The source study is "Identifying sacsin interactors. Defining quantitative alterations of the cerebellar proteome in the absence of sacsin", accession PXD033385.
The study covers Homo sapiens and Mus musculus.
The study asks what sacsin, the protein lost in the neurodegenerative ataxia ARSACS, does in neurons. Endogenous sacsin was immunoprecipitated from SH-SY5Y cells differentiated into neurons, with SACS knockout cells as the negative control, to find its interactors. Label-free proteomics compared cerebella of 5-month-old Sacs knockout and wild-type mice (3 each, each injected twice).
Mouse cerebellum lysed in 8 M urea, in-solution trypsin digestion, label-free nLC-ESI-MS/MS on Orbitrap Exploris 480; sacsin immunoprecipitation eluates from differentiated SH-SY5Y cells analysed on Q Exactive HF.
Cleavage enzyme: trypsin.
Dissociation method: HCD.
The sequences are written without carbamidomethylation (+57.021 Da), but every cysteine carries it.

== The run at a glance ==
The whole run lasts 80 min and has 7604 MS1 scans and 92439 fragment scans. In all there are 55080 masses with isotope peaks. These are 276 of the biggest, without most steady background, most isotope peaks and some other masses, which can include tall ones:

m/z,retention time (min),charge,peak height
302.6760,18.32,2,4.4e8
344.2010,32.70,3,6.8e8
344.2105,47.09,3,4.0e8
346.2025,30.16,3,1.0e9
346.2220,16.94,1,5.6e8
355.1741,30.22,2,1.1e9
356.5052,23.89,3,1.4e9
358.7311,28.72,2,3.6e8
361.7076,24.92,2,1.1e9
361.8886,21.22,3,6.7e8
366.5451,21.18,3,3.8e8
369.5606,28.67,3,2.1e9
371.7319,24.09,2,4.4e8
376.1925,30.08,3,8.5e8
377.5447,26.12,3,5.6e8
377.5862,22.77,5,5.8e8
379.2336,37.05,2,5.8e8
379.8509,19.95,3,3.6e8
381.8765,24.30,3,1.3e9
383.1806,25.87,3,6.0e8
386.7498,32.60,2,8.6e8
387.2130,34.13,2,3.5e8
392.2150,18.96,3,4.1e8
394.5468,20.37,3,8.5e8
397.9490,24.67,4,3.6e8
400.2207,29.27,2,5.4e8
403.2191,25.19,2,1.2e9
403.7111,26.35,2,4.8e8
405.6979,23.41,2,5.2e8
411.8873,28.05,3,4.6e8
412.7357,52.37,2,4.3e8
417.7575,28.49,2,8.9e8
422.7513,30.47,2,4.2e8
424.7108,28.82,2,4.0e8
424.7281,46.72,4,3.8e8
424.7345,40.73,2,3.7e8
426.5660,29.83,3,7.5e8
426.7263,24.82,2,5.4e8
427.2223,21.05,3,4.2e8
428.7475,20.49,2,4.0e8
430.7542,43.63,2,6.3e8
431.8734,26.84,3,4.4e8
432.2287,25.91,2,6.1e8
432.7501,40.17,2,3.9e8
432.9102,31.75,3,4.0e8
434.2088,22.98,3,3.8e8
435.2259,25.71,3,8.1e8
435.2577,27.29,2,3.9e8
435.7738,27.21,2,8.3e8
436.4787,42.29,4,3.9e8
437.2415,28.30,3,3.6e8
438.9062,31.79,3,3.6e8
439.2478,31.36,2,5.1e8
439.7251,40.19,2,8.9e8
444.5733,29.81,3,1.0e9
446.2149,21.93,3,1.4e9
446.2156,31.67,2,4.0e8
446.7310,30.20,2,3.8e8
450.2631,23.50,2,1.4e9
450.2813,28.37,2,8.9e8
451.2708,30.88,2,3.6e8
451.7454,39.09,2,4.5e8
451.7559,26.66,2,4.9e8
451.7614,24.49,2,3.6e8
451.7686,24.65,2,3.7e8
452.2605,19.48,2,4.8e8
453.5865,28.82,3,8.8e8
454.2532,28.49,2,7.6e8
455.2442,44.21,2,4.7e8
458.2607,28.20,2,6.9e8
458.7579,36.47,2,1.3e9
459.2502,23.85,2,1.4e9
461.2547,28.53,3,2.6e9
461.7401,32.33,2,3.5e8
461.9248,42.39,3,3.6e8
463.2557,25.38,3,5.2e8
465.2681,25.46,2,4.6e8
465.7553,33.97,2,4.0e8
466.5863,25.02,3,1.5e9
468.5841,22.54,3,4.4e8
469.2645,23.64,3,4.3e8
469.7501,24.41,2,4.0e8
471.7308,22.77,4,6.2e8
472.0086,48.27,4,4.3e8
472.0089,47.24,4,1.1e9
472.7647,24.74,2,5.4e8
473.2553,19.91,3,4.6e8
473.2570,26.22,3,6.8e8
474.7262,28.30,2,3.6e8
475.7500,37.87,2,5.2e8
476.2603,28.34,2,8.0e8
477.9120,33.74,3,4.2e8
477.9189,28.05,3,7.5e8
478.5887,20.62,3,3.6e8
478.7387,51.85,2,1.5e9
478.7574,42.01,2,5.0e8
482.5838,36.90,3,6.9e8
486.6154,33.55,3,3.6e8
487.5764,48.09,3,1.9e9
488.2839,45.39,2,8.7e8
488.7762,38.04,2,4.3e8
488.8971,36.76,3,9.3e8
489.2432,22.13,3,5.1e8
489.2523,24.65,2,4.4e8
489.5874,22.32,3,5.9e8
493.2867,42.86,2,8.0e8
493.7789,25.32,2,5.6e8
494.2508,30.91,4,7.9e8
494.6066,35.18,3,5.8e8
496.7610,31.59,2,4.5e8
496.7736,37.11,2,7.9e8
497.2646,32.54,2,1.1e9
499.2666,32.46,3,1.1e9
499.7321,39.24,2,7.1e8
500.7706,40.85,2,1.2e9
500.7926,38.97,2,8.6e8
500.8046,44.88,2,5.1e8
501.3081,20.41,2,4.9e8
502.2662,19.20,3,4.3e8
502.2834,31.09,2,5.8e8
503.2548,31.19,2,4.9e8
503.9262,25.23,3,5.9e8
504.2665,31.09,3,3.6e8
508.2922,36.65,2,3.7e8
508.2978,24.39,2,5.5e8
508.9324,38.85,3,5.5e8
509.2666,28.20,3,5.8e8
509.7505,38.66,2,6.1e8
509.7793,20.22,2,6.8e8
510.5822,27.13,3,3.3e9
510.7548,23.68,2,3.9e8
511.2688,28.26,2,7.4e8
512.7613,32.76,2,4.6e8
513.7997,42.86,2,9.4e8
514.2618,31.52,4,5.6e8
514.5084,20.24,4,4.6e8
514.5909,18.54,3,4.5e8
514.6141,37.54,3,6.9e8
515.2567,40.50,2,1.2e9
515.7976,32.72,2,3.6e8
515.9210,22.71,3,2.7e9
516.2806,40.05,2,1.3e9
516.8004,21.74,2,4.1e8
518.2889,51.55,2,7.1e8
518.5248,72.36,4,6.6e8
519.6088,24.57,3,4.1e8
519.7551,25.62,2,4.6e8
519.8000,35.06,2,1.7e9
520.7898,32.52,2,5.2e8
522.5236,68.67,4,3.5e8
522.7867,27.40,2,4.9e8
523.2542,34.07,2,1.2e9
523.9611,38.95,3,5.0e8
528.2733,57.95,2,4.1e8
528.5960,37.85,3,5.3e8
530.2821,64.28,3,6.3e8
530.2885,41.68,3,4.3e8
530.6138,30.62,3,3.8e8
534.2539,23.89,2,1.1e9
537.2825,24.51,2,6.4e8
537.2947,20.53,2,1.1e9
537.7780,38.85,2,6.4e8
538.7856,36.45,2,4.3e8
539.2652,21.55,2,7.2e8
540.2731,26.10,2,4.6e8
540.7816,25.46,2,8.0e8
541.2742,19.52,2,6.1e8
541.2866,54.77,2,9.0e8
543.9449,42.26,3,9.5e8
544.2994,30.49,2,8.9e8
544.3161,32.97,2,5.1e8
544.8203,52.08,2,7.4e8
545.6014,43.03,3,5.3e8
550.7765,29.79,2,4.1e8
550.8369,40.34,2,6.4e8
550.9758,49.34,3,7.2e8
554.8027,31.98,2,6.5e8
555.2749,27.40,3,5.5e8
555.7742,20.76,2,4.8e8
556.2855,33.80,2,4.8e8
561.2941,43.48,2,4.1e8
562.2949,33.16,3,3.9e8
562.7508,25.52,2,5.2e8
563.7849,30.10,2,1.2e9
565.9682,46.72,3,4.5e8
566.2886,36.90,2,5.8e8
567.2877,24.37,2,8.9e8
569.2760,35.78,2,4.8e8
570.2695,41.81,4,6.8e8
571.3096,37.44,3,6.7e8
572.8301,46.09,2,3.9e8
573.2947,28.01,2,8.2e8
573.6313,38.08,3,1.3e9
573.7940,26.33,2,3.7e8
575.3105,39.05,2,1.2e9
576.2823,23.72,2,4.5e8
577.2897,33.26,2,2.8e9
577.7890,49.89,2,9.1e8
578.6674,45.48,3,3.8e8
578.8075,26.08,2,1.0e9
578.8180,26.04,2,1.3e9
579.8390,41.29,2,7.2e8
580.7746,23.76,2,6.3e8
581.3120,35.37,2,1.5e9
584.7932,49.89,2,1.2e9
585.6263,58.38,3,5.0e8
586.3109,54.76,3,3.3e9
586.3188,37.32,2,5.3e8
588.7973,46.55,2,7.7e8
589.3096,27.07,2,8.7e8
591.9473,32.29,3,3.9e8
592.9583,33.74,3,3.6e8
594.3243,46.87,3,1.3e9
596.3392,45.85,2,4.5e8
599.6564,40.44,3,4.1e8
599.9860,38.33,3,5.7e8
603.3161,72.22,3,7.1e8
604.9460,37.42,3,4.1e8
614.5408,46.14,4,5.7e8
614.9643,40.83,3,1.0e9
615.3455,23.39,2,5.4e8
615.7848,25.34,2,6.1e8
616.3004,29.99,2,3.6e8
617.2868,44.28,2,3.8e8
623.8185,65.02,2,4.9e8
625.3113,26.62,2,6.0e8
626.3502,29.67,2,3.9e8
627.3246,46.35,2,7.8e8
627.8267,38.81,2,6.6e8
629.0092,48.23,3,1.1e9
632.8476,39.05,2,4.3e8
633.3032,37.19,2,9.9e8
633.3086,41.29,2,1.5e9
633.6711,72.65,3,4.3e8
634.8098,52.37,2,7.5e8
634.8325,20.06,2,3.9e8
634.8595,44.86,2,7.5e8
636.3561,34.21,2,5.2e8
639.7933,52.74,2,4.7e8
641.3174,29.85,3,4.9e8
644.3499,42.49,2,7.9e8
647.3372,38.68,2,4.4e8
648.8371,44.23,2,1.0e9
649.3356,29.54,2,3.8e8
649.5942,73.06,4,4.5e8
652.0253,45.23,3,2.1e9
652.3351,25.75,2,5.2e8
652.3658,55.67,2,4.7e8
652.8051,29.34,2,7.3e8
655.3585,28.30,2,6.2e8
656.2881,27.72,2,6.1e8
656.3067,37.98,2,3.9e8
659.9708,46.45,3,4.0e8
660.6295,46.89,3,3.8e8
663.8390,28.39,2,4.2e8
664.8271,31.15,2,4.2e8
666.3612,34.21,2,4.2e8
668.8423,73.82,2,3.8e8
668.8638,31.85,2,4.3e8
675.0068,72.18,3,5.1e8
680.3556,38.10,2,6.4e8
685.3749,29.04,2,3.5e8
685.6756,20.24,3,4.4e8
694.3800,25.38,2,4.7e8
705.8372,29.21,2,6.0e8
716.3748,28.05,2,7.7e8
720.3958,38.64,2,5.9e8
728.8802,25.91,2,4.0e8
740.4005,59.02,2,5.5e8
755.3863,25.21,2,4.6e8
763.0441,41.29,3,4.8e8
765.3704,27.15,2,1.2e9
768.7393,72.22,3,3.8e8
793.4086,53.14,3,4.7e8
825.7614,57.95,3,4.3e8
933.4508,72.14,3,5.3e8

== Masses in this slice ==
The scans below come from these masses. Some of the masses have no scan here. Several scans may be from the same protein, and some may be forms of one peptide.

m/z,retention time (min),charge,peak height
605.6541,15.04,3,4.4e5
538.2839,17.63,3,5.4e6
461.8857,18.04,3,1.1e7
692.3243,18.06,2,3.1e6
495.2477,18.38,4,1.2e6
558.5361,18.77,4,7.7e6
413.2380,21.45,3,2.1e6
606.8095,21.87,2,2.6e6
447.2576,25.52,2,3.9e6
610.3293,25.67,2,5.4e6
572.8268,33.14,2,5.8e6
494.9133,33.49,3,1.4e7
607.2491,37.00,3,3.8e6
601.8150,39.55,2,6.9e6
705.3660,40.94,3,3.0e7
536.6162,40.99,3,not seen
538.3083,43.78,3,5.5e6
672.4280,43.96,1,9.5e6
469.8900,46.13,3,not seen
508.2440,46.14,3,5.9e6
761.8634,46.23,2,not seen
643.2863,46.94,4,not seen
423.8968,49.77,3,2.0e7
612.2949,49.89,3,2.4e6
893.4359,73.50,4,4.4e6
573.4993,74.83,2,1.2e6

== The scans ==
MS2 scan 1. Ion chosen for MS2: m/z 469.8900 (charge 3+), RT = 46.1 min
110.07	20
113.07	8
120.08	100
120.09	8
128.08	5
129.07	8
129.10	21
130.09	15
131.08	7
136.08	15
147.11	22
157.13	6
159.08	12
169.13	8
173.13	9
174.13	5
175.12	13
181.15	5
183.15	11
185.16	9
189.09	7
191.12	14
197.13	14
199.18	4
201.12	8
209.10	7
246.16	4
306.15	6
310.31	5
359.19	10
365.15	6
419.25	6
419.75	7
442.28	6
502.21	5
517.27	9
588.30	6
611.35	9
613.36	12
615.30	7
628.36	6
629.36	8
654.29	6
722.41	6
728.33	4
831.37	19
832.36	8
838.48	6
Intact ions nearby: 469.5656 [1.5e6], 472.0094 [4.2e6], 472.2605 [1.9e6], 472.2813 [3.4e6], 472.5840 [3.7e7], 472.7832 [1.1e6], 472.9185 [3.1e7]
Matched peaks: nothing assigned
Possible peptides: no peptide assigned

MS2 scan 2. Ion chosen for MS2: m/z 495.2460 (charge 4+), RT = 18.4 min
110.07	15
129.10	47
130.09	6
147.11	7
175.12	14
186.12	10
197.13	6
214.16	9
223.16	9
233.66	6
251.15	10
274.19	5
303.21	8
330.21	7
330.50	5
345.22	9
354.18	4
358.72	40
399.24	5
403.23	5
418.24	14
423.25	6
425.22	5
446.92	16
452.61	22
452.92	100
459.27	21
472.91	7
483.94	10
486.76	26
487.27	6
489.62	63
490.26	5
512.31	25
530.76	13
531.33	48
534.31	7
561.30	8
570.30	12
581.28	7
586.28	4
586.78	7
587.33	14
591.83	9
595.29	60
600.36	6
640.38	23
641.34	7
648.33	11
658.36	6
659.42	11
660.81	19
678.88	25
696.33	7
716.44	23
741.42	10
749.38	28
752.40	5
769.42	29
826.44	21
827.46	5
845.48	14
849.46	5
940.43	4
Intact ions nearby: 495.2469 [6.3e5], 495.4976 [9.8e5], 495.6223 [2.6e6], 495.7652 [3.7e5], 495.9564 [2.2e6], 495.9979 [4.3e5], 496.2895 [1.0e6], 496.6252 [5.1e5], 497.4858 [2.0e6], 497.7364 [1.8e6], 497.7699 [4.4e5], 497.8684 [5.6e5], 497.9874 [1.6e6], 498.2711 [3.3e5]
Matched peaks: y1 +R at 175.12; y2 +V at 274.19; y3 +A at 345.22; y4 +N at 459.27; y5 +Q at 587.33; y6 +A at 658.36; b2 +HL at 251.15; b8+++ at 330.50; b9++ +A at 530.76; b9+++ at 354.18; b10++ +E at 595.29; b11++ +M at 660.81; b12++ +A at 696.33; y5-NH3 at 570.30; y6-NH3 at 641.34; b10-H2O++ at 586.28; b10-NH3++ at 586.78; a2 at 223.16; imm H at 110.07
Possible peptides:
* HLTSRHQEAEMAQNAVR (99%)

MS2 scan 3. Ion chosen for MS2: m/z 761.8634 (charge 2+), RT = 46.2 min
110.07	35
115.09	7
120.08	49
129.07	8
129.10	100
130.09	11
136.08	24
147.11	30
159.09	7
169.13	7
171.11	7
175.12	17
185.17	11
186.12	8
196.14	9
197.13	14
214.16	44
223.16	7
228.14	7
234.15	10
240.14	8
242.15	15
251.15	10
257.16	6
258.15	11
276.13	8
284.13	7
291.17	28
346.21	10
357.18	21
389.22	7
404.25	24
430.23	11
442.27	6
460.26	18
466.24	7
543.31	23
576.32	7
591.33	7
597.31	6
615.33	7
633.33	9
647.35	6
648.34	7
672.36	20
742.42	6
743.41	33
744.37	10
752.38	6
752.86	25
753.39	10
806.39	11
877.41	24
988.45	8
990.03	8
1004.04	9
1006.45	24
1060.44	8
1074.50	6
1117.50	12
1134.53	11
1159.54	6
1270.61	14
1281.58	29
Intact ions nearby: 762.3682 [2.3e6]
Matched peaks: y1 +K at 147.11; y3 +AQ at 346.21; y5 +MV at 576.32; y7 +DD at 806.39; y8 +A at 877.41; y9 +E at 1006.45; y11 +FQ at 1281.58; b2 +QI at 242.15; b3 +F at 389.22; y1-H2O at 129.10; y1-NH3 at 130.09; y2-H2O at 257.16; y2-NH3 at 258.15; y9-H2O at 988.45; y10-NH3 at 1117.50; b9-H2O at 1060.44; a2 at 214.16; precursor-H2O++ at 752.86; imm F at 120.08
Possible peptides:
* QIFQEADDMVAQK (99%)

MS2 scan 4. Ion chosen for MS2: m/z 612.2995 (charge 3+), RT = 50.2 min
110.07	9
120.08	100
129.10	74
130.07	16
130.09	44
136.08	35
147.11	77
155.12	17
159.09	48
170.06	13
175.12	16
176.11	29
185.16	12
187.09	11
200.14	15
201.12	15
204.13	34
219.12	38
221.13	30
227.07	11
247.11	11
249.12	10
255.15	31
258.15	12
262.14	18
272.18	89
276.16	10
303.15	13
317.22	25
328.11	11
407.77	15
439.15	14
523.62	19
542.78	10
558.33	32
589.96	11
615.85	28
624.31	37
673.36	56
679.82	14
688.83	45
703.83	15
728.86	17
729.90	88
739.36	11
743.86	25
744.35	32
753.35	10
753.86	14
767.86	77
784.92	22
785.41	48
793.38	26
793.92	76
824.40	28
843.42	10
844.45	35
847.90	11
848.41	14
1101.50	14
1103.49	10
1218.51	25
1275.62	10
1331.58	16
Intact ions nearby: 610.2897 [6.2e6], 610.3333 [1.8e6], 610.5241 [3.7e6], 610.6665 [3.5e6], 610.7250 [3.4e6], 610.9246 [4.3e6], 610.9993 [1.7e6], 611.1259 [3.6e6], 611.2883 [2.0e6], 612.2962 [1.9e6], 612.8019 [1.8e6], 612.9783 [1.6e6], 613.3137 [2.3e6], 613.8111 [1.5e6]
Matched peaks: y1 +K at 147.11; y2 +G at 204.13; y3 +L at 317.22; y11 at 1275.62; y12++ +M at 703.83; y13++ +A at 739.36; y14++ +G at 767.86; y15++ +I at 824.40; y1-H2O at 129.10; y1-NH3 at 130.09; a2 at 272.18; imm W at 159.09
Possible peptides:
* WIGAMEDQLRSDDLGK selected as M+1 (99%)

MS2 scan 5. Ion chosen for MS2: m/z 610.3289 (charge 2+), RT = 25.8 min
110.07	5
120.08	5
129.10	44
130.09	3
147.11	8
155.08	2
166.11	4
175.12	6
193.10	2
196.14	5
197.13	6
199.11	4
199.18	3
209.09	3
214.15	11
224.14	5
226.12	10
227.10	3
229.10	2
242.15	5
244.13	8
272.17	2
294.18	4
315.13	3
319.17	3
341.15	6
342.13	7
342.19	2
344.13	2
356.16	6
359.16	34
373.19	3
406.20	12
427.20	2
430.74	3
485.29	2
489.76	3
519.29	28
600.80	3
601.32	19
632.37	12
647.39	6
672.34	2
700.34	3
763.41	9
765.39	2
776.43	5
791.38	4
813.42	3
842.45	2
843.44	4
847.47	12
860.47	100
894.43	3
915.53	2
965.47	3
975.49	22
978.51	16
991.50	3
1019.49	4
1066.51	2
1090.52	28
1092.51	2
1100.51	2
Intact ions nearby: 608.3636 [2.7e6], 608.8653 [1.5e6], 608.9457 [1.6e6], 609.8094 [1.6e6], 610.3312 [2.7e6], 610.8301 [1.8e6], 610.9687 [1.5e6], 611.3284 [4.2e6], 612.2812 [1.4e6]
Matched peaks: y1 +K at 147.11; y2 +F at 294.18; y4 +PQ at 519.29; y5 +K at 647.39; y6 +E at 776.43; y7 +A at 847.47; y8 +M at 978.51; y8++ at 489.76; b2 +QL at 242.15; b3 +M at 373.19; y1-H2O at 129.10; y1-NH3 at 130.09; b2-H2O at 224.14; b3-NH3 at 356.16; b4-NH3 at 427.20; a2 at 214.15; precursor-H2O++ at 601.32; imm F at 120.08
Possible peptides:
* QLMAEKPQFK (99%)
Likely also present: KDDPMLLSSGR, 2+, precursor 609.81. Ions: y1 at 175.12; b2 at 244.13; y3 at 319.17; b3 at 359.16; y4 at 406.20; y6 at 632.37; y7 at 763.41; b7 at 813.42; y8 at 860.47; y9 at 975.49; y10 at 1090.52

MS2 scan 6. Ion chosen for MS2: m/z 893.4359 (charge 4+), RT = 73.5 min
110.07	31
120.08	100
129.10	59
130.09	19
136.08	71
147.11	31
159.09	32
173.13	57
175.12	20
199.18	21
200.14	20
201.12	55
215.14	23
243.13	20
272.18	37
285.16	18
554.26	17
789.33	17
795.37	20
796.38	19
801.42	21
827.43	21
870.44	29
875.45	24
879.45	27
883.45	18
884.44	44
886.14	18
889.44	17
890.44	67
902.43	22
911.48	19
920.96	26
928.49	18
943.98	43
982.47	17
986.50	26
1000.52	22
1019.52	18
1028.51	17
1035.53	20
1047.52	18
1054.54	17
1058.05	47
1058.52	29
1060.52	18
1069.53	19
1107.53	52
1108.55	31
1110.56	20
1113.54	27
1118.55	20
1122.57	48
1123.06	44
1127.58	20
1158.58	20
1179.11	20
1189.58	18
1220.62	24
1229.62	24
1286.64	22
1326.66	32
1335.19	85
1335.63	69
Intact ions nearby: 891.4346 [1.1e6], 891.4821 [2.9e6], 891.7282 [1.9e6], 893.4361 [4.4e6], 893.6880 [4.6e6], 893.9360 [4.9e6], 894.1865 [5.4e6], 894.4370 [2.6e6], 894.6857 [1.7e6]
Matched peaks: y1 +K at 147.11; y14++ at 879.45; y15++ +E at 943.98; y16++ +L at 1000.52; y17++ +D at 1058.05; y18++ +E at 1122.57; y19++ +L at 1179.11; y20++ +T at 1229.62; y21++ +N at 1286.64; y22++ +P at 1335.19; y22+++ at 890.44; b6 at 789.33; b7 +I at 902.43; y1-H2O at 129.10; y1-NH3 at 130.09; y14-H2O++ at 870.44; y18-H2O++ at 1113.54; y20-H2O++ at 1220.62; y22-NH3++ at 1326.66; a2 at 272.18; int(TL) at 215.14; int(LE) at 243.13; imm H at 110.07; imm F at 120.08; imm W at 159.09
Possible peptides:
* WLDQMDIPNTLEDLEVVQHRFDILDQEMK (90%)

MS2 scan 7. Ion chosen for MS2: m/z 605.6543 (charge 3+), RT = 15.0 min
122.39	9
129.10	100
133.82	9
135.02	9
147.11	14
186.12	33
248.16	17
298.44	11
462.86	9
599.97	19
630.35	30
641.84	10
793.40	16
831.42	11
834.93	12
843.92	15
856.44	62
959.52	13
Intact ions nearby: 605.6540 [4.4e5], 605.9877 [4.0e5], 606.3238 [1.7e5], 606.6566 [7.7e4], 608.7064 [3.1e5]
Matched peaks: y1 +K at 147.11; y2 +T at 248.16; y6 at 630.35; y8 +PE at 856.44; y16++ at 793.40; y17++ +T at 843.92; b9 at 831.42; b10 +K at 959.52; b13++ +PEP at 641.84; b17++ at 834.93; y1-H2O at 129.10; precursor-NH3+++ at 599.97; int(GK) at 186.12
Possible peptides:
* KTEAATTAGKPEPN[Deamidated]AVTK (85%)

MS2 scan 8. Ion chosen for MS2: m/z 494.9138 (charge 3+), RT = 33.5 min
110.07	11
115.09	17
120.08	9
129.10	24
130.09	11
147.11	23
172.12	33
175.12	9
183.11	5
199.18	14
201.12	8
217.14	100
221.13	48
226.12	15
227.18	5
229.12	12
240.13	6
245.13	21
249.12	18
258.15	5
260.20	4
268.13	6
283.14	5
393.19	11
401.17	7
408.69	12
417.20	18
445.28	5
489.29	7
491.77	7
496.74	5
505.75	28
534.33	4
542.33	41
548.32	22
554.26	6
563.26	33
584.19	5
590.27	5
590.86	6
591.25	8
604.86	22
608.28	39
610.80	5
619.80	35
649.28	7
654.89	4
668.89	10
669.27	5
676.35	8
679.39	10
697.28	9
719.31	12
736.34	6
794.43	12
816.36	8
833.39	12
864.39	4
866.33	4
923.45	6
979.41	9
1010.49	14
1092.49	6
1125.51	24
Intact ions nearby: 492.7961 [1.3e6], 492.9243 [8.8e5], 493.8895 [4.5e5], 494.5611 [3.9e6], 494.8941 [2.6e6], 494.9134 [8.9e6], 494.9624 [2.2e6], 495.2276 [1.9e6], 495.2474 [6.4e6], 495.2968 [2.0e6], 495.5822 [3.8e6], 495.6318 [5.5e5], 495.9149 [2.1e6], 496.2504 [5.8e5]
Matched peaks: y1 +K at 147.11; y2 +L at 260.20; y4 +GQ at 445.28; y5 +P at 542.33; y6 +H at 679.39; y7 +D at 794.43; y8 +E at 923.45; y9 +S at 1010.49; y9++ at 505.75; y10 +D at 1125.51; y10++ at 563.26; y11++ +L at 619.80; y12++ +L at 676.35; b2 +ML at 245.13; y1-H2O at 129.10; y1-NH3 at 130.09; y9-H2O++ at 496.74; y10-H2O++ at 554.26; y11-H2O++ at 610.80; a2 at 217.14; int(LL-CO) at 199.18; int(LD-CO) at 201.12; int(LL) at 227.18; int(LD) at 229.12; int(PGQ) at 283.14; imm H at 110.07
Possible peptides:
* MLLDSEDHPGQLK (99%)
Likely also present: TFEGVDPQNTSMR, 3+, precursor 494.56. Ions: y1 at 175.12; b2 at 249.12; y3 at 393.19; y5 at 608.28; b6 at 649.28; y6 at 736.34; y7 at 833.39

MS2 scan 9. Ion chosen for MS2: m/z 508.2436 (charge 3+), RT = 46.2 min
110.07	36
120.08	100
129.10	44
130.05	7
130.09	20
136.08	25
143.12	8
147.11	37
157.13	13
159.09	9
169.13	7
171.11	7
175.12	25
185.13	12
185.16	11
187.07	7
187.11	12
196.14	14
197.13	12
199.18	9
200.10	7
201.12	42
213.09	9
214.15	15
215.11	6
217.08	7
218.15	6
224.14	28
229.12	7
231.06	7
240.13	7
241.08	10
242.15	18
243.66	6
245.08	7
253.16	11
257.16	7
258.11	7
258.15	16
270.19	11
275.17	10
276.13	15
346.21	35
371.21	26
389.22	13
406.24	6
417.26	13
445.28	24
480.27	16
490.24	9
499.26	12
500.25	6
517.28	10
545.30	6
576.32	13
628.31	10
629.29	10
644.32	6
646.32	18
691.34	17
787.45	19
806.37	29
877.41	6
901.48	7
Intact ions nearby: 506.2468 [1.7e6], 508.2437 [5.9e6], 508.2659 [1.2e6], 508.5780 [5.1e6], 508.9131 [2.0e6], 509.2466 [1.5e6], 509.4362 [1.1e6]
The same neutral mass as scan 3, at another charge and at about the same time. Recurring here: scan 3's b2, b3, y1, y3, y5 and y8.
Matched peaks: y1 +K at 147.11; y2 +Q at 275.17; y3 +A at 346.21; y4 +V at 445.28; y5 +M at 576.32; y6 +D at 691.34; y7 +D at 806.37; y8 +A at 877.41; b2 +QI at 242.15; b3 +F at 389.22; b4 +Q at 517.28; b5 +E at 646.32; y1-H2O at 129.10; y1-NH3 at 130.09; y2-H2O at 257.16; y2-NH3 at 258.15; b2-H2O at 224.14; b3-H2O at 371.21; b4-H2O at 499.26; b4-NH3 at 500.25; b5-H2O at 628.31; b5-NH3 at 629.29; a2 at 214.15; int(VA-CO) at 143.12; int(VA) at 171.11; int(AD) at 187.07; int(AQ) at 200.10; int(DD) at 231.06; int(QE) at 258.11; int(FQ) at 276.13; imm F at 120.08
Possible peptides:
* QIFQEADDMVAQK (99%)

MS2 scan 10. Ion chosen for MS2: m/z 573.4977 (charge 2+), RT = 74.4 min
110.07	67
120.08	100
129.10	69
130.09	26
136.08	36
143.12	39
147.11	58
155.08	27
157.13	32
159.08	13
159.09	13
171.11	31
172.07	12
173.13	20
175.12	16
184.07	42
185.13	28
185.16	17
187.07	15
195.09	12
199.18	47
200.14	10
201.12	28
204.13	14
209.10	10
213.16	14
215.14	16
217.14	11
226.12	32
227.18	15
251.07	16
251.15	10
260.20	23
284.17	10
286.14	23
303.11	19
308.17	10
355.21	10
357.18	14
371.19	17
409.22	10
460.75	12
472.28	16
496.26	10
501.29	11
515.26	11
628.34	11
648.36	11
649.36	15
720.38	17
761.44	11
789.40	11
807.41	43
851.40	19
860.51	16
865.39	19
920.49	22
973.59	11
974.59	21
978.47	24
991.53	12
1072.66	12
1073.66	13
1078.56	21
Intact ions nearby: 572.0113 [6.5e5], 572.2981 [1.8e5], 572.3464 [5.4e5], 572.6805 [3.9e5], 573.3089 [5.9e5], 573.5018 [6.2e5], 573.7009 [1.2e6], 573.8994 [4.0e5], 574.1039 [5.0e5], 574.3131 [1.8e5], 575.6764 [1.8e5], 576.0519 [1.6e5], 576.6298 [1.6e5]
Matched peaks: nothing assigned
Possible peptides: no peptide assigned

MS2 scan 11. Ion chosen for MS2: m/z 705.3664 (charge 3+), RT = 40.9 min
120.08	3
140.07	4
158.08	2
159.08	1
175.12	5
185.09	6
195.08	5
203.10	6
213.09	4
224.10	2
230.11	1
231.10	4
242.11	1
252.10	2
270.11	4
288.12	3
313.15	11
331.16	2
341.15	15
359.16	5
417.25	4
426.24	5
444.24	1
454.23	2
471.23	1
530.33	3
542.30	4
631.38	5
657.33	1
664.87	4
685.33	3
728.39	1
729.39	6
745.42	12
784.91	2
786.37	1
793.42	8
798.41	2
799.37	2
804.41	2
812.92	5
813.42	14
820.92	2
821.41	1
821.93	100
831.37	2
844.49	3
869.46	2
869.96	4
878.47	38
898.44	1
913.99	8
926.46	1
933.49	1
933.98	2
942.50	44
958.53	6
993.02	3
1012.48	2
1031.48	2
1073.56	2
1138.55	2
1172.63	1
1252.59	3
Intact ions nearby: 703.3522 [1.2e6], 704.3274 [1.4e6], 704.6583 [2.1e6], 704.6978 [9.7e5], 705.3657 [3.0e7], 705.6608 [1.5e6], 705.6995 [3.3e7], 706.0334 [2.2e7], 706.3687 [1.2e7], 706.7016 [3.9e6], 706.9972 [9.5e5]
Matched peaks: y1 +R at 175.12; y3 +IE at 417.25; y4 +I at 530.33; y5 +T at 631.38; y6 +N at 745.42; y7 +V at 844.49; y8 +N at 958.53; y9 +D at 1073.56; y10 +V at 1172.63; y11++ +R at 664.87; y12++ +E at 729.39; y13++ +Q at 793.42; y14++ +G at 821.93; y15++ +I at 878.47; y16++ +A at 913.99; y17++ +G at 942.50; y18++ +T at 993.02; b2 +ET at 231.10; b3 +G at 288.12; b4 +A at 359.16; b8 at 786.37; y6-NH3 at 728.39; y13-NH3++ at 784.91; y14-H2O++ at 812.92; y14-NH3++ at 813.42; y15-H2O++ at 869.46; y15-NH3++ at 869.96; y17-H2O++ at 933.49; b2-H2O at 213.09; b3-H2O at 270.11; b4-H2O at 341.15; b5-H2O at 454.23; b11-H2O at 1138.55; b12-H2O at 1252.59; a2 at 203.10; a4 at 331.16; int(TG) at 159.08; int(TGA) at 230.11; int(GQER) at 471.23
Possible peptides:
* ETGAIGQERVDNVNTIIER (99%)

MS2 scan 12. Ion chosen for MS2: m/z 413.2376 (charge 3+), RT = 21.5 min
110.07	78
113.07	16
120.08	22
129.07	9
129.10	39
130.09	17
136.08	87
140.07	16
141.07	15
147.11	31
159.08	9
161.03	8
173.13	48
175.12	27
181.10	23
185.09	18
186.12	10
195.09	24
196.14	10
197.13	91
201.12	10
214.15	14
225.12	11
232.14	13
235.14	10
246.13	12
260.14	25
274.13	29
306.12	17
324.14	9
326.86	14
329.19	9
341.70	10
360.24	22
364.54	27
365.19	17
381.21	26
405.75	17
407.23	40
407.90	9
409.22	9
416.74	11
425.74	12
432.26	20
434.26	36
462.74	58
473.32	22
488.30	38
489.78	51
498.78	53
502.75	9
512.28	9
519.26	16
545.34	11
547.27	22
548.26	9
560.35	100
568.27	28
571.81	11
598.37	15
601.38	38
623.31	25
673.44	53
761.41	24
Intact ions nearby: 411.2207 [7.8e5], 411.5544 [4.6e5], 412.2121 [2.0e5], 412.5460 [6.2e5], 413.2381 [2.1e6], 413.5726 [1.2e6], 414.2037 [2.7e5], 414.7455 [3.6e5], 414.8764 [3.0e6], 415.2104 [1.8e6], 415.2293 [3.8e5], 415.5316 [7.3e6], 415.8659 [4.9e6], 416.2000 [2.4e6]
Matched peaks: y1 +K at 147.11; y3 +GR at 360.24; y4 +L at 473.32; y5 +S at 560.35; y6 +L at 673.44; y7++ +H at 405.75; y8++ +G at 434.26; y9++ +E at 498.78; y1-H2O at 129.10; y1-NH3 at 130.09; y9-H2O++ at 489.78; b2-NH3 at 225.12; b5-H2O at 547.27; b5-H2O++ at 274.13; a2 at 214.15; precursor-H2O+++ at 407.23; imm H at 110.07
Possible peptides:
* QLEGHLSLGRK (99%)

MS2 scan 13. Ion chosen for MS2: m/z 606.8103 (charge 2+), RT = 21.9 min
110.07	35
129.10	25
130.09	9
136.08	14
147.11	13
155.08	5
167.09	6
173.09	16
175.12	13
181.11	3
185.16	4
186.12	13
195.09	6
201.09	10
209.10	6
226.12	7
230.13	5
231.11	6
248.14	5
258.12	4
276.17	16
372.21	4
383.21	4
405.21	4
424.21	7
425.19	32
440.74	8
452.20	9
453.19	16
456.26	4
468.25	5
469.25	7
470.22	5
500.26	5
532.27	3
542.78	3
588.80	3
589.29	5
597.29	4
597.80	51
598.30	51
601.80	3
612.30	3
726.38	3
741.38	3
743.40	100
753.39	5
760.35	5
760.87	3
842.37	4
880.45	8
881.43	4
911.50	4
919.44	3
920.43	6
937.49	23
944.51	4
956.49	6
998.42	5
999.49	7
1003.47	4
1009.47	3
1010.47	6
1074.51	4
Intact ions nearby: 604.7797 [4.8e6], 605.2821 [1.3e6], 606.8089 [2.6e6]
Matched peaks: y1 +R at 175.12; y2 +T at 276.17; y3 +E at 405.21; y6 +PQI at 743.40; y6++ at 372.21; y7 +H at 880.45; y7++ at 440.74; y8 +G at 937.49; y8++ at 469.25; y9++ +F at 542.78; b4 at 470.22; y6-NH3 at 726.38; b2-H2O at 258.12; b4-H2O at 452.20; b4-NH3 at 453.19; b8-H2O at 919.44; b8-NH3 at 920.43; a2 at 248.14; precursor-H2O++ at 597.80; precursor-NH3++ at 598.30; int(GH-CO) at 167.09; int(GH) at 195.09; int(PQ) at 226.12; imm H at 110.07
Possible peptides:
* QFGHPQIETR (99%)

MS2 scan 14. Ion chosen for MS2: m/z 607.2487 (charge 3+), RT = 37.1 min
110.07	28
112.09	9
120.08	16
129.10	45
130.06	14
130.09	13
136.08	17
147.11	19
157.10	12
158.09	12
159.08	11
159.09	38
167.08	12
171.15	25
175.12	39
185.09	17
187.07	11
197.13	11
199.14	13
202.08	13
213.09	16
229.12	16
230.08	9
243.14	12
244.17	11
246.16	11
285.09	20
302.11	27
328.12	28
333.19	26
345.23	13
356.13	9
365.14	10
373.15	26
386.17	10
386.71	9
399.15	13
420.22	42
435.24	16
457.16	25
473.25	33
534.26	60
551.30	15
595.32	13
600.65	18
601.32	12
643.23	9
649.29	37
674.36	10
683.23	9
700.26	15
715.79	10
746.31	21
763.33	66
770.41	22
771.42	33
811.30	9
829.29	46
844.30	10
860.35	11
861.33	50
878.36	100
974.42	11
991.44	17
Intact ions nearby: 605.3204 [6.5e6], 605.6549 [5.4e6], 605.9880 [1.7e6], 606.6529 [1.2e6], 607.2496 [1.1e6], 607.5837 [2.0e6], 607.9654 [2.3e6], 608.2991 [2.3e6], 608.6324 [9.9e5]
Matched peaks: y1 +R at 175.12; y2 +A at 246.16; y3 +S at 333.19; y4 +S at 420.22; y5 +N at 534.26; y6 +D at 649.29; y7 +N at 763.33; y8 +D at 878.36; y9 +L at 991.44; b2 +WD at 302.11; b3 +A at 373.15; b6 +PDD at 700.26; b7 +E at 829.29; y1-NH3 at 158.09; y7-NH3 at 746.31; y8-H2O at 860.35; y8-NH3 at 861.33; y9-NH3 at 974.42; y13-NH3++ at 715.79; int(SA) at 159.08; int(PD-CO) at 185.09; int(DA) at 187.07; int(NS) at 202.08; int(PD) at 213.09; int(LD) at 229.12; int(DN) at 230.08; int(PDD) at 328.12; int(DAPD) at 399.15; int(PDDE) at 457.16; imm R-NH3 at 112.09; imm W at 159.09
Possible peptides:
* WDAPDDELDNDNSSAR (99%)

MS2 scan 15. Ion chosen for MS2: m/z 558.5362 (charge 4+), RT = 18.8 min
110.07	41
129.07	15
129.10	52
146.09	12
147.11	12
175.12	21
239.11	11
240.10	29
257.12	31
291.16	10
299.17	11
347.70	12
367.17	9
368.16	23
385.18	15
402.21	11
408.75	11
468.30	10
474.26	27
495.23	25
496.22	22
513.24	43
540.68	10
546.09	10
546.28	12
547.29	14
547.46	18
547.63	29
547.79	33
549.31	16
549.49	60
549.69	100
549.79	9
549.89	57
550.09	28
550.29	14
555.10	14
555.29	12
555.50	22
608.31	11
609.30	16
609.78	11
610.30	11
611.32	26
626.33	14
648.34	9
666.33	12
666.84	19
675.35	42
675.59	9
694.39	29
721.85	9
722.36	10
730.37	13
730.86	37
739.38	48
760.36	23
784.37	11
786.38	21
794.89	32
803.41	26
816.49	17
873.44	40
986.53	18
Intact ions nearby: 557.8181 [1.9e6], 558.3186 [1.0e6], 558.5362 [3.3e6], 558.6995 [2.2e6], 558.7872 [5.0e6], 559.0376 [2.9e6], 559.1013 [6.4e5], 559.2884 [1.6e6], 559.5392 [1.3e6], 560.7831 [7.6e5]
Matched peaks: y1 +K at 147.11; y4 +AHI at 468.30; y5++ +E at 299.17; y6 +P at 694.39; y6++ at 347.70; y9++ +QRD at 547.29; y10++ +Q at 611.32; y11++ +Q at 675.35; y12++ +Q at 739.38; y13++ +Q at 803.41; b2 +QQ at 257.12; b3 +Q at 385.18; b4 +Q at 513.24; b5 +L at 626.33; y1-H2O at 129.10; y8-H2O++ at 474.26; y11-NH3++ at 666.84; y12-H2O++ at 730.37; y12-NH3++ at 730.86; y13-NH3++ at 794.89; b2-H2O at 239.11; b2-NH3 at 240.10; b3-H2O at 367.17; b3-NH3 at 368.16; b4-H2O at 495.23; b4-NH3 at 496.22; b5-H2O at 608.31; b5-NH3 at 609.30; imm H at 110.07
Possible peptides:
* QQQQLQQQQQRDPEAHIK (99%)

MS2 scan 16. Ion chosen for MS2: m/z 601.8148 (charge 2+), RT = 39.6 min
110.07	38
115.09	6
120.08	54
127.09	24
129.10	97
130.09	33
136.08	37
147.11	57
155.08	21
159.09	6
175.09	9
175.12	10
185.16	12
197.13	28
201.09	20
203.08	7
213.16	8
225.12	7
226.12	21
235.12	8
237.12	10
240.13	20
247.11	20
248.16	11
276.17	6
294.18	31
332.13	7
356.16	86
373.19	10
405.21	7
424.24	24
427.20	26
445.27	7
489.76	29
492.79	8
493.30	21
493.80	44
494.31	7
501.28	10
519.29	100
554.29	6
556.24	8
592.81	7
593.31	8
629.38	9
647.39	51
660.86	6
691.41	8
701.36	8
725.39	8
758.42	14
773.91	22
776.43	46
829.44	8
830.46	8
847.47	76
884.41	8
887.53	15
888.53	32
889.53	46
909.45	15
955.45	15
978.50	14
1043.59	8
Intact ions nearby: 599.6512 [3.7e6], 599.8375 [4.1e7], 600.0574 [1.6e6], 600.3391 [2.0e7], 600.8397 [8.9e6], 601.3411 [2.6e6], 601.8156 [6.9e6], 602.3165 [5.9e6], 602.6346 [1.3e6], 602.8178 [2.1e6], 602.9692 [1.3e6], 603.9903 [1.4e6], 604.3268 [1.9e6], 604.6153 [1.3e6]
Against scan 5, this peptide measures about 17.03 Da lighter. The peaks in common include scan 5's y1, y2, y4, y5, y6, y7, y8 and y8++. Shifted by that mass: that scan's b2 to 225.12, b3 to 356.16.
Matched peaks: y1 +K at 147.11; y2 +F at 294.18; y4 +PQ at 519.29; y5 +K at 647.39; y6 +E at 776.43; y7 +A at 847.47; y7++ at 424.24; y8 +M at 978.50; y8++ at 489.76; b2 +[Gln->pyro-Glu]-QL at 225.12; b3 +M at 356.16; b4 +A at 427.20; b5 +E at 556.24; b8 +KPQ at 909.45; y1-H2O at 129.10; y1-NH3 at 130.09; y2-H2O at 276.17; y3-NH3 at 405.21; y4-H2O at 501.28; y6-H2O at 758.42; a2 at 197.13; precursor-H2O++ at 592.81; int(MA-CO) at 175.09; int(AE) at 201.09; int(MA) at 203.08; int(PQ) at 226.12; int(MAE) at 332.13; int(PQF) at 373.19; imm F at 120.08; precursor-H2O++ isotope at 593.31
Possible peptides:
* [Gln->pyro-Glu]-QLMAEKPQFK (99%)

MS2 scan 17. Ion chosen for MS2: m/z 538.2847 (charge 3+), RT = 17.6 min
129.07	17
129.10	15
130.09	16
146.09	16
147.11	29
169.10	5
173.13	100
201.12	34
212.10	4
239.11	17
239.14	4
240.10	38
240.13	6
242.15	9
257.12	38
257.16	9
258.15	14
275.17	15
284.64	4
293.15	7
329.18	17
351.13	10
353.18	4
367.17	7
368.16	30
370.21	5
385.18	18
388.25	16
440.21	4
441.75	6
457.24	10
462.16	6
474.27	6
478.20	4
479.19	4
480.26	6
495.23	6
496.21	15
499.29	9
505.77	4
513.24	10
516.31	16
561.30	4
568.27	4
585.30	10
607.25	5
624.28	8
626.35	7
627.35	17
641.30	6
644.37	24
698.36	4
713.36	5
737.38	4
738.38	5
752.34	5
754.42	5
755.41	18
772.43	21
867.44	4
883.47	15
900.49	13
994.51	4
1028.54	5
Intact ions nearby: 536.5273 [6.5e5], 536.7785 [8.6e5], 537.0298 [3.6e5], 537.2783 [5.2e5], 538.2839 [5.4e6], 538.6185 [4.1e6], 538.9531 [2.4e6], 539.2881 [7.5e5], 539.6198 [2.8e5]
Matched peaks: y1 +K at 147.11; y2 +Q at 275.17; y3 +L at 388.25; y4 +Q at 516.31; y5 +Q at 644.37; y6 +Q at 772.43; y7 +Q at 900.49; y8 +Q at 1028.54; b2 +SL at 201.12; b3 +Q at 329.18; b4 +Q at 457.24; b5 +Q at 585.30; b6 +Q at 713.36; y1-H2O at 129.10; y1-NH3 at 130.09; y2-H2O at 257.16; y2-NH3 at 258.15; y4-NH3 at 499.29; y5-NH3 at 627.35; y6-NH3 at 755.41; y7-NH3 at 883.47; b4-NH3 at 440.21; b5-NH3 at 568.27; a2 at 173.13; int(LQ) at 242.15; int(QQ) at 257.12; int(LQQ) at 370.21; int(QQQ) at 385.18; int(QQQQ) at 513.24
Possible peptides:
* SLQQQQQQQQLQK (99%)

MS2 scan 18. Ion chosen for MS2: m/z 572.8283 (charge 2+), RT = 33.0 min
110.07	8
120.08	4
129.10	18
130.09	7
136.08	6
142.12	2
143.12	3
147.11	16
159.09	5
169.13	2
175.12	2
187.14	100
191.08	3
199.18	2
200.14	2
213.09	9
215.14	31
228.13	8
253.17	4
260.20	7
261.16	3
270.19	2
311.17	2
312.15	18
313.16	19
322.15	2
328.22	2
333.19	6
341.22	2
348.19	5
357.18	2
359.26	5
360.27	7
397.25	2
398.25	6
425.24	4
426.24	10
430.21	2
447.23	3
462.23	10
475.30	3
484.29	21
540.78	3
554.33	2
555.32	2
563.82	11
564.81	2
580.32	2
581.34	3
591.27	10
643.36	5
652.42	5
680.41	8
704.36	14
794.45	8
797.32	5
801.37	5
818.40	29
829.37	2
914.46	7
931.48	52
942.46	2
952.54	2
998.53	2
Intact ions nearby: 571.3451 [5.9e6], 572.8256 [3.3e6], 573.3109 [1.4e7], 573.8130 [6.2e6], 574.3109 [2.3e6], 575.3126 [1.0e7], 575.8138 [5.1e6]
Matched peaks: y1 +K at 147.11; y2 +L at 260.20; b2 +QV at 228.13; b5 +SKH at 580.32; y1-H2O at 129.10; y1-NH3 at 130.09; a2 at 200.14; precursor-H2O++ at 563.82; imm H at 110.07; imm F at 120.08
Possible peptides:
* QVSKHAFSLK (45%)
* RLLDTVWNK (20%)
The evidence is split between these peptides.

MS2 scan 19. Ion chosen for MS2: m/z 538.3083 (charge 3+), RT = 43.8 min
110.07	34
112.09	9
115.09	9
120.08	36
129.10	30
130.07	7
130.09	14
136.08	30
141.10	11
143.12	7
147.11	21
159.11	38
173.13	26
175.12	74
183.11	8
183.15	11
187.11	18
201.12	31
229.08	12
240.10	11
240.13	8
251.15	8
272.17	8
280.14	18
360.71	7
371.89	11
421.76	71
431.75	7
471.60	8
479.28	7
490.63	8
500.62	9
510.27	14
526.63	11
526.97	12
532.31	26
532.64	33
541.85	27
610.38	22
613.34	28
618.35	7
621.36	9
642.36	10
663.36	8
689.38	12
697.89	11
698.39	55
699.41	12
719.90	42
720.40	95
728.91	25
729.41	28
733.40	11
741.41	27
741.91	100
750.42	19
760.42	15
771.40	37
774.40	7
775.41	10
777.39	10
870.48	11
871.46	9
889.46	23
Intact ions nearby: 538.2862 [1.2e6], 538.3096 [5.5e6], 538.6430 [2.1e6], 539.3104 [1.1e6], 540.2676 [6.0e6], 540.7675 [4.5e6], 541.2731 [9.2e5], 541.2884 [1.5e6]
Matched peaks: y1 +R at 175.12; y7++ at 421.76; y8++ +D at 479.28; y12+++ at 471.60; y13++ +S at 750.42; y13+++ at 500.62; b2 +LS at 201.12; b7 at 771.40; b13++ at 719.90; y5-NH3 at 613.34; y12-H2O++ at 697.89; y12-NH3++ at 698.39; y13-H2O++ at 741.41; y13-NH3++ at 741.91; b2-H2O at 183.11; b3-H2O at 240.13; a2 at 173.13; precursor-H2O+++ at 532.31; precursor-NH3+++ at 532.64; imm R-NH3 at 112.09
Possible peptides:
* LSGLERDVLAIRDR (90%)

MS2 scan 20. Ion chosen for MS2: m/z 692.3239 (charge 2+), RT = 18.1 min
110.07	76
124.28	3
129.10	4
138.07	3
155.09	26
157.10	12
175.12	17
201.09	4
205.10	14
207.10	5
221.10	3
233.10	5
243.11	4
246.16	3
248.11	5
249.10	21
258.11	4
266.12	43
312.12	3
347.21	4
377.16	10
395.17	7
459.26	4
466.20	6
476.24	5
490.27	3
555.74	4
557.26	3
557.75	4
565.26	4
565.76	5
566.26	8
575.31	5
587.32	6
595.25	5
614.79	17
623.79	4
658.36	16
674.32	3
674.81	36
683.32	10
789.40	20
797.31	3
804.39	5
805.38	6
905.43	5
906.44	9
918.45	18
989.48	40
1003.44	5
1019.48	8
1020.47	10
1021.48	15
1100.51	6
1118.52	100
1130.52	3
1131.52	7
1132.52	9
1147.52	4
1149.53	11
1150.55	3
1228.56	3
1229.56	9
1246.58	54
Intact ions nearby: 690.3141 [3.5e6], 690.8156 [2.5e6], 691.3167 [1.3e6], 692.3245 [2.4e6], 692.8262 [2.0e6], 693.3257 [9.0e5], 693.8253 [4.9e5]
Against scan 2, the neutral mass is about 594.32 Da lighter. The peaks in common include that scan's y1, y4, y5 and y6.
Matched peaks: y1 +R at 175.12; y4 +NAV at 459.26; y5 +Q at 587.32; y6 +A at 658.36; y7 +M at 789.40; y8 +E at 918.45; y9 +A at 989.48; y10 +E at 1118.52; y11 +Q at 1246.58; y11++ at 623.79; b2 +HQ at 266.12; b3 +E at 395.17; b4 +A at 466.20; b5 +E at 595.25; b7 +MA at 797.31; b10++ +QNA at 555.74; y10-H2O at 1100.51; y11-H2O at 1228.56; y11-NH3 at 1229.56; y11-H2O++ at 614.79; b2-H2O at 248.11; b2-NH3 at 249.10; b3-H2O at 377.16; precursor-H2O++ at 683.32; int(EA) at 201.09; int(QN) at 243.11; int(QE) at 258.11; imm H at 110.07
Possible peptides:
* HQEAEMAQNAVR (99%)

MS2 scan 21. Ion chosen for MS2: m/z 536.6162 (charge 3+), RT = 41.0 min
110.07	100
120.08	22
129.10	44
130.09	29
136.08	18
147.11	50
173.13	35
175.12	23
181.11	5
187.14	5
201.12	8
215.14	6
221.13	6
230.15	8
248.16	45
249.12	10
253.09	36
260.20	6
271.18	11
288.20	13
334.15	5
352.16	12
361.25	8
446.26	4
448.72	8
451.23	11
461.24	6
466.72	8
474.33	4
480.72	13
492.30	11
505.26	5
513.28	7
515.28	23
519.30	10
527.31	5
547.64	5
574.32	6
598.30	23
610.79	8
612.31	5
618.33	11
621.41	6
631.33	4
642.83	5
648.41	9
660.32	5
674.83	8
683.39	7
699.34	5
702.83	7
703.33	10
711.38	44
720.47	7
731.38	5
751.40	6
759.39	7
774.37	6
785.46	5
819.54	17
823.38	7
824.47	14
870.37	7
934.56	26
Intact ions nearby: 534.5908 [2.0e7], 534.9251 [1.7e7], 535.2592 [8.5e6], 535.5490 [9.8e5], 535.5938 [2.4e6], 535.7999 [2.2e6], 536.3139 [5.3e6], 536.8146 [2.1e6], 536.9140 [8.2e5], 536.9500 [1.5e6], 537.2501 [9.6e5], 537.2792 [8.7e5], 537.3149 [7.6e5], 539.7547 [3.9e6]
Matched peaks: y1 +K at 147.11; y2 +L at 260.20; y5 +LFQ at 648.41; y6 +H at 785.46; b4 at 513.28; b5 +M[Oxidation] at 660.32; b6 +Y at 823.38; b7++ +H at 480.72; b9++ +LF at 610.79; b10++ +Q at 674.83; b11++ +L at 731.38; y1-H2O at 129.10; y1-NH3 at 130.09; precursor-CH4SO+++ at 515.28; imm H at 110.07; imm F at 120.08; imm Y at 136.08
Possible peptides:
* RLENM[Oxidation]YHLFQLK (99%)
Likely also present: HDVVFLITK, 2+, precursor 536.31. Ions: y2 at 248.16; b2 at 253.09; b3 at 352.16; y3 at 361.25; b4 at 451.23; y4 at 474.33; b5 at 598.30; b6 at 711.38; y6 at 720.47; y7 at 819.54; b7 at 824.47; y8 at 934.56

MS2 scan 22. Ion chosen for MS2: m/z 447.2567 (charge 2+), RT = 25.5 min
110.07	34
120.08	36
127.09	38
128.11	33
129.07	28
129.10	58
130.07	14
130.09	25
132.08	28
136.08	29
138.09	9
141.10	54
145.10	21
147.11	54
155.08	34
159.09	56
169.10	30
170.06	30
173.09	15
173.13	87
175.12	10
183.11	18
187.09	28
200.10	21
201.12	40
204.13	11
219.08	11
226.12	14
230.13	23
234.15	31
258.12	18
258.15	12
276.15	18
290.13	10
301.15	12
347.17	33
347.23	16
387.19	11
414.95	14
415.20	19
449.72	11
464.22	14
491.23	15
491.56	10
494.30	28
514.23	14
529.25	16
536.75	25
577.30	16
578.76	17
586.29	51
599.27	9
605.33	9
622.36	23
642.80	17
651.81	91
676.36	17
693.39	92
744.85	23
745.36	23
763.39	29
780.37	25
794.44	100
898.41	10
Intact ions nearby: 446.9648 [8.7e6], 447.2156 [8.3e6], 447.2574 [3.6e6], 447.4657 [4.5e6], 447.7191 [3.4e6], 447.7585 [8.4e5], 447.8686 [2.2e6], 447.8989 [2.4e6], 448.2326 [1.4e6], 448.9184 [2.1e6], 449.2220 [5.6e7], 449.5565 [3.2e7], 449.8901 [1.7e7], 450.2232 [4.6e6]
Matched peaks: y1 +K at 147.11; y2 +S at 234.15; y3 +I at 347.23; y4 +F at 494.30; y5 +Q at 622.36; y6 +A at 693.39; y7 +T at 794.44; b2 +VT at 201.12; y1-H2O at 129.10; y1-NH3 at 130.09; y5-NH3 at 605.33; y6-NH3 at 676.36; b2-H2O at 183.11; a2 at 173.13; int(TAQ) at 301.15; int(AQF) at 347.17; imm F at 120.08
Possible peptides:
* VTAQFISK (99%)

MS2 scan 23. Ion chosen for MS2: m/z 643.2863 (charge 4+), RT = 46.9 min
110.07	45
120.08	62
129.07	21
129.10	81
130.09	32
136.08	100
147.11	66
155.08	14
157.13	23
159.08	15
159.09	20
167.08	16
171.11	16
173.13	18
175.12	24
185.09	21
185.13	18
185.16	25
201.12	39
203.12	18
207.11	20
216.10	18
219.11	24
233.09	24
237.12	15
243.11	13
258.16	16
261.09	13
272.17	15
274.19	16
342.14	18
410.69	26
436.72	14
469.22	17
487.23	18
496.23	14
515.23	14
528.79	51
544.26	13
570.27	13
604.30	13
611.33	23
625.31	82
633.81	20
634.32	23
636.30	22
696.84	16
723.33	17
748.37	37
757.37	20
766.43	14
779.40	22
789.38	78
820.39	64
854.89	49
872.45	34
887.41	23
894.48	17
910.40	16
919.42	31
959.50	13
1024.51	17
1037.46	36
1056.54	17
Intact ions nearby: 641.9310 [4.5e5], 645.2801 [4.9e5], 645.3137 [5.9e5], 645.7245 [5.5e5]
Matched peaks: y1 +K at 147.11; y6 at 779.40; y11++ at 696.84; y13++ +GQ at 789.38; y14++ +M at 854.89; y14+++ at 570.27; y15++ +E at 919.42; b2 +EM at 261.09; y1-H2O at 129.10; y1-NH3 at 130.09; y15-CH4SO++ at 887.41; y15-H2O++ at 910.40; b3-H2O at 342.14; a2 at 233.09; imm H at 110.07; imm F at 120.08
Possible peptides:
* EMVASSQEMGQDFDHVTM[Oxidation]LRDK (90%)

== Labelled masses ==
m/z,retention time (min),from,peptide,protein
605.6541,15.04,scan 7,KTEAATTAGKPEPN[Deamidated]AVTK,Map4
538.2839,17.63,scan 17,SLQQQQQQQQLQK,Mink1
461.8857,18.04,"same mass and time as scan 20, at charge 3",HQEAEMAQNAVR,Ctnnb1
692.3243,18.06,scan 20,HQEAEMAQNAVR,Ctnnb1
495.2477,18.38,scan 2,HLTSRHQEAEMAQNAVR,Ctnnb1
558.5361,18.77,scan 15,QQQQLQQQQQRDPEAHIK,Mink1
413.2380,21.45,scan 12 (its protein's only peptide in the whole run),QLEGHLSLGRK,Pex11b (rests on one peptide)
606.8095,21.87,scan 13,QFGHPQIETR,Sptb
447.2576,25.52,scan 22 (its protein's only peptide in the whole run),VTAQFISK,Snx15 (rests on one peptide)
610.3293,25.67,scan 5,QLMAEKPQFK,Sptb
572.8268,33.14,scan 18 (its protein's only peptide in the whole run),QVSKHAFSLK (only a guess),"USP5, if the peptide is right (rests on one peptide)"
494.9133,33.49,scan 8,MLLDSEDHPGQLK,Pycr2
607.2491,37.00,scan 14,WDAPDDELDNDNSSAR,Sptb
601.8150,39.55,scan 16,[Gln->pyro-Glu]-QLMAEKPQFK,Sptb
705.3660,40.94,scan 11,ETGAIGQERVDNVNTIIER,a variant or close relative of Sptb
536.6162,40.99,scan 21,RLENM[Oxidation]YHLFQLK,Sptb
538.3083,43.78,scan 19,LSGLERDVLAIRDR,Sptb
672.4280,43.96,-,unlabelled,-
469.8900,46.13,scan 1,unlabelled,-
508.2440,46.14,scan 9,QIFQEADDMVAQK,Sptb
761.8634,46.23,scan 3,QIFQEADDMVAQK,Sptb
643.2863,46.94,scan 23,EMVASSQEMGQDFDHVTM[Oxidation]LRDK,Sptb
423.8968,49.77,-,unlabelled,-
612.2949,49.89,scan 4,WIGAMEDQLRSDDLGK selected as M+1,Sptb
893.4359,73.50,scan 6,WLDQMDIPNTLEDLEVVQHRFDILDQEMK,Sptb
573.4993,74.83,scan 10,unlabelled,-

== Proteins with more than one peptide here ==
- Scans 2 and 20: 2 peptides of Catenin beta-1 (Ctnnb1, Q02248). These scans cover residues 470-486 of its 781 residues.
- Scans 3, 4, 5, 6, 9, 11, 13, 14, 16, 19, 21 and 23: 10 peptides of Spectrin beta chain, erythrocytic (Sptb, P15508) or of its close relatives.
- Scans 15 and 17: 2 peptides of Misshapen-like kinase 1 (Mink1, Q9JM52). These scans cover residues 371-388 and 478-490 of its 1308 residues.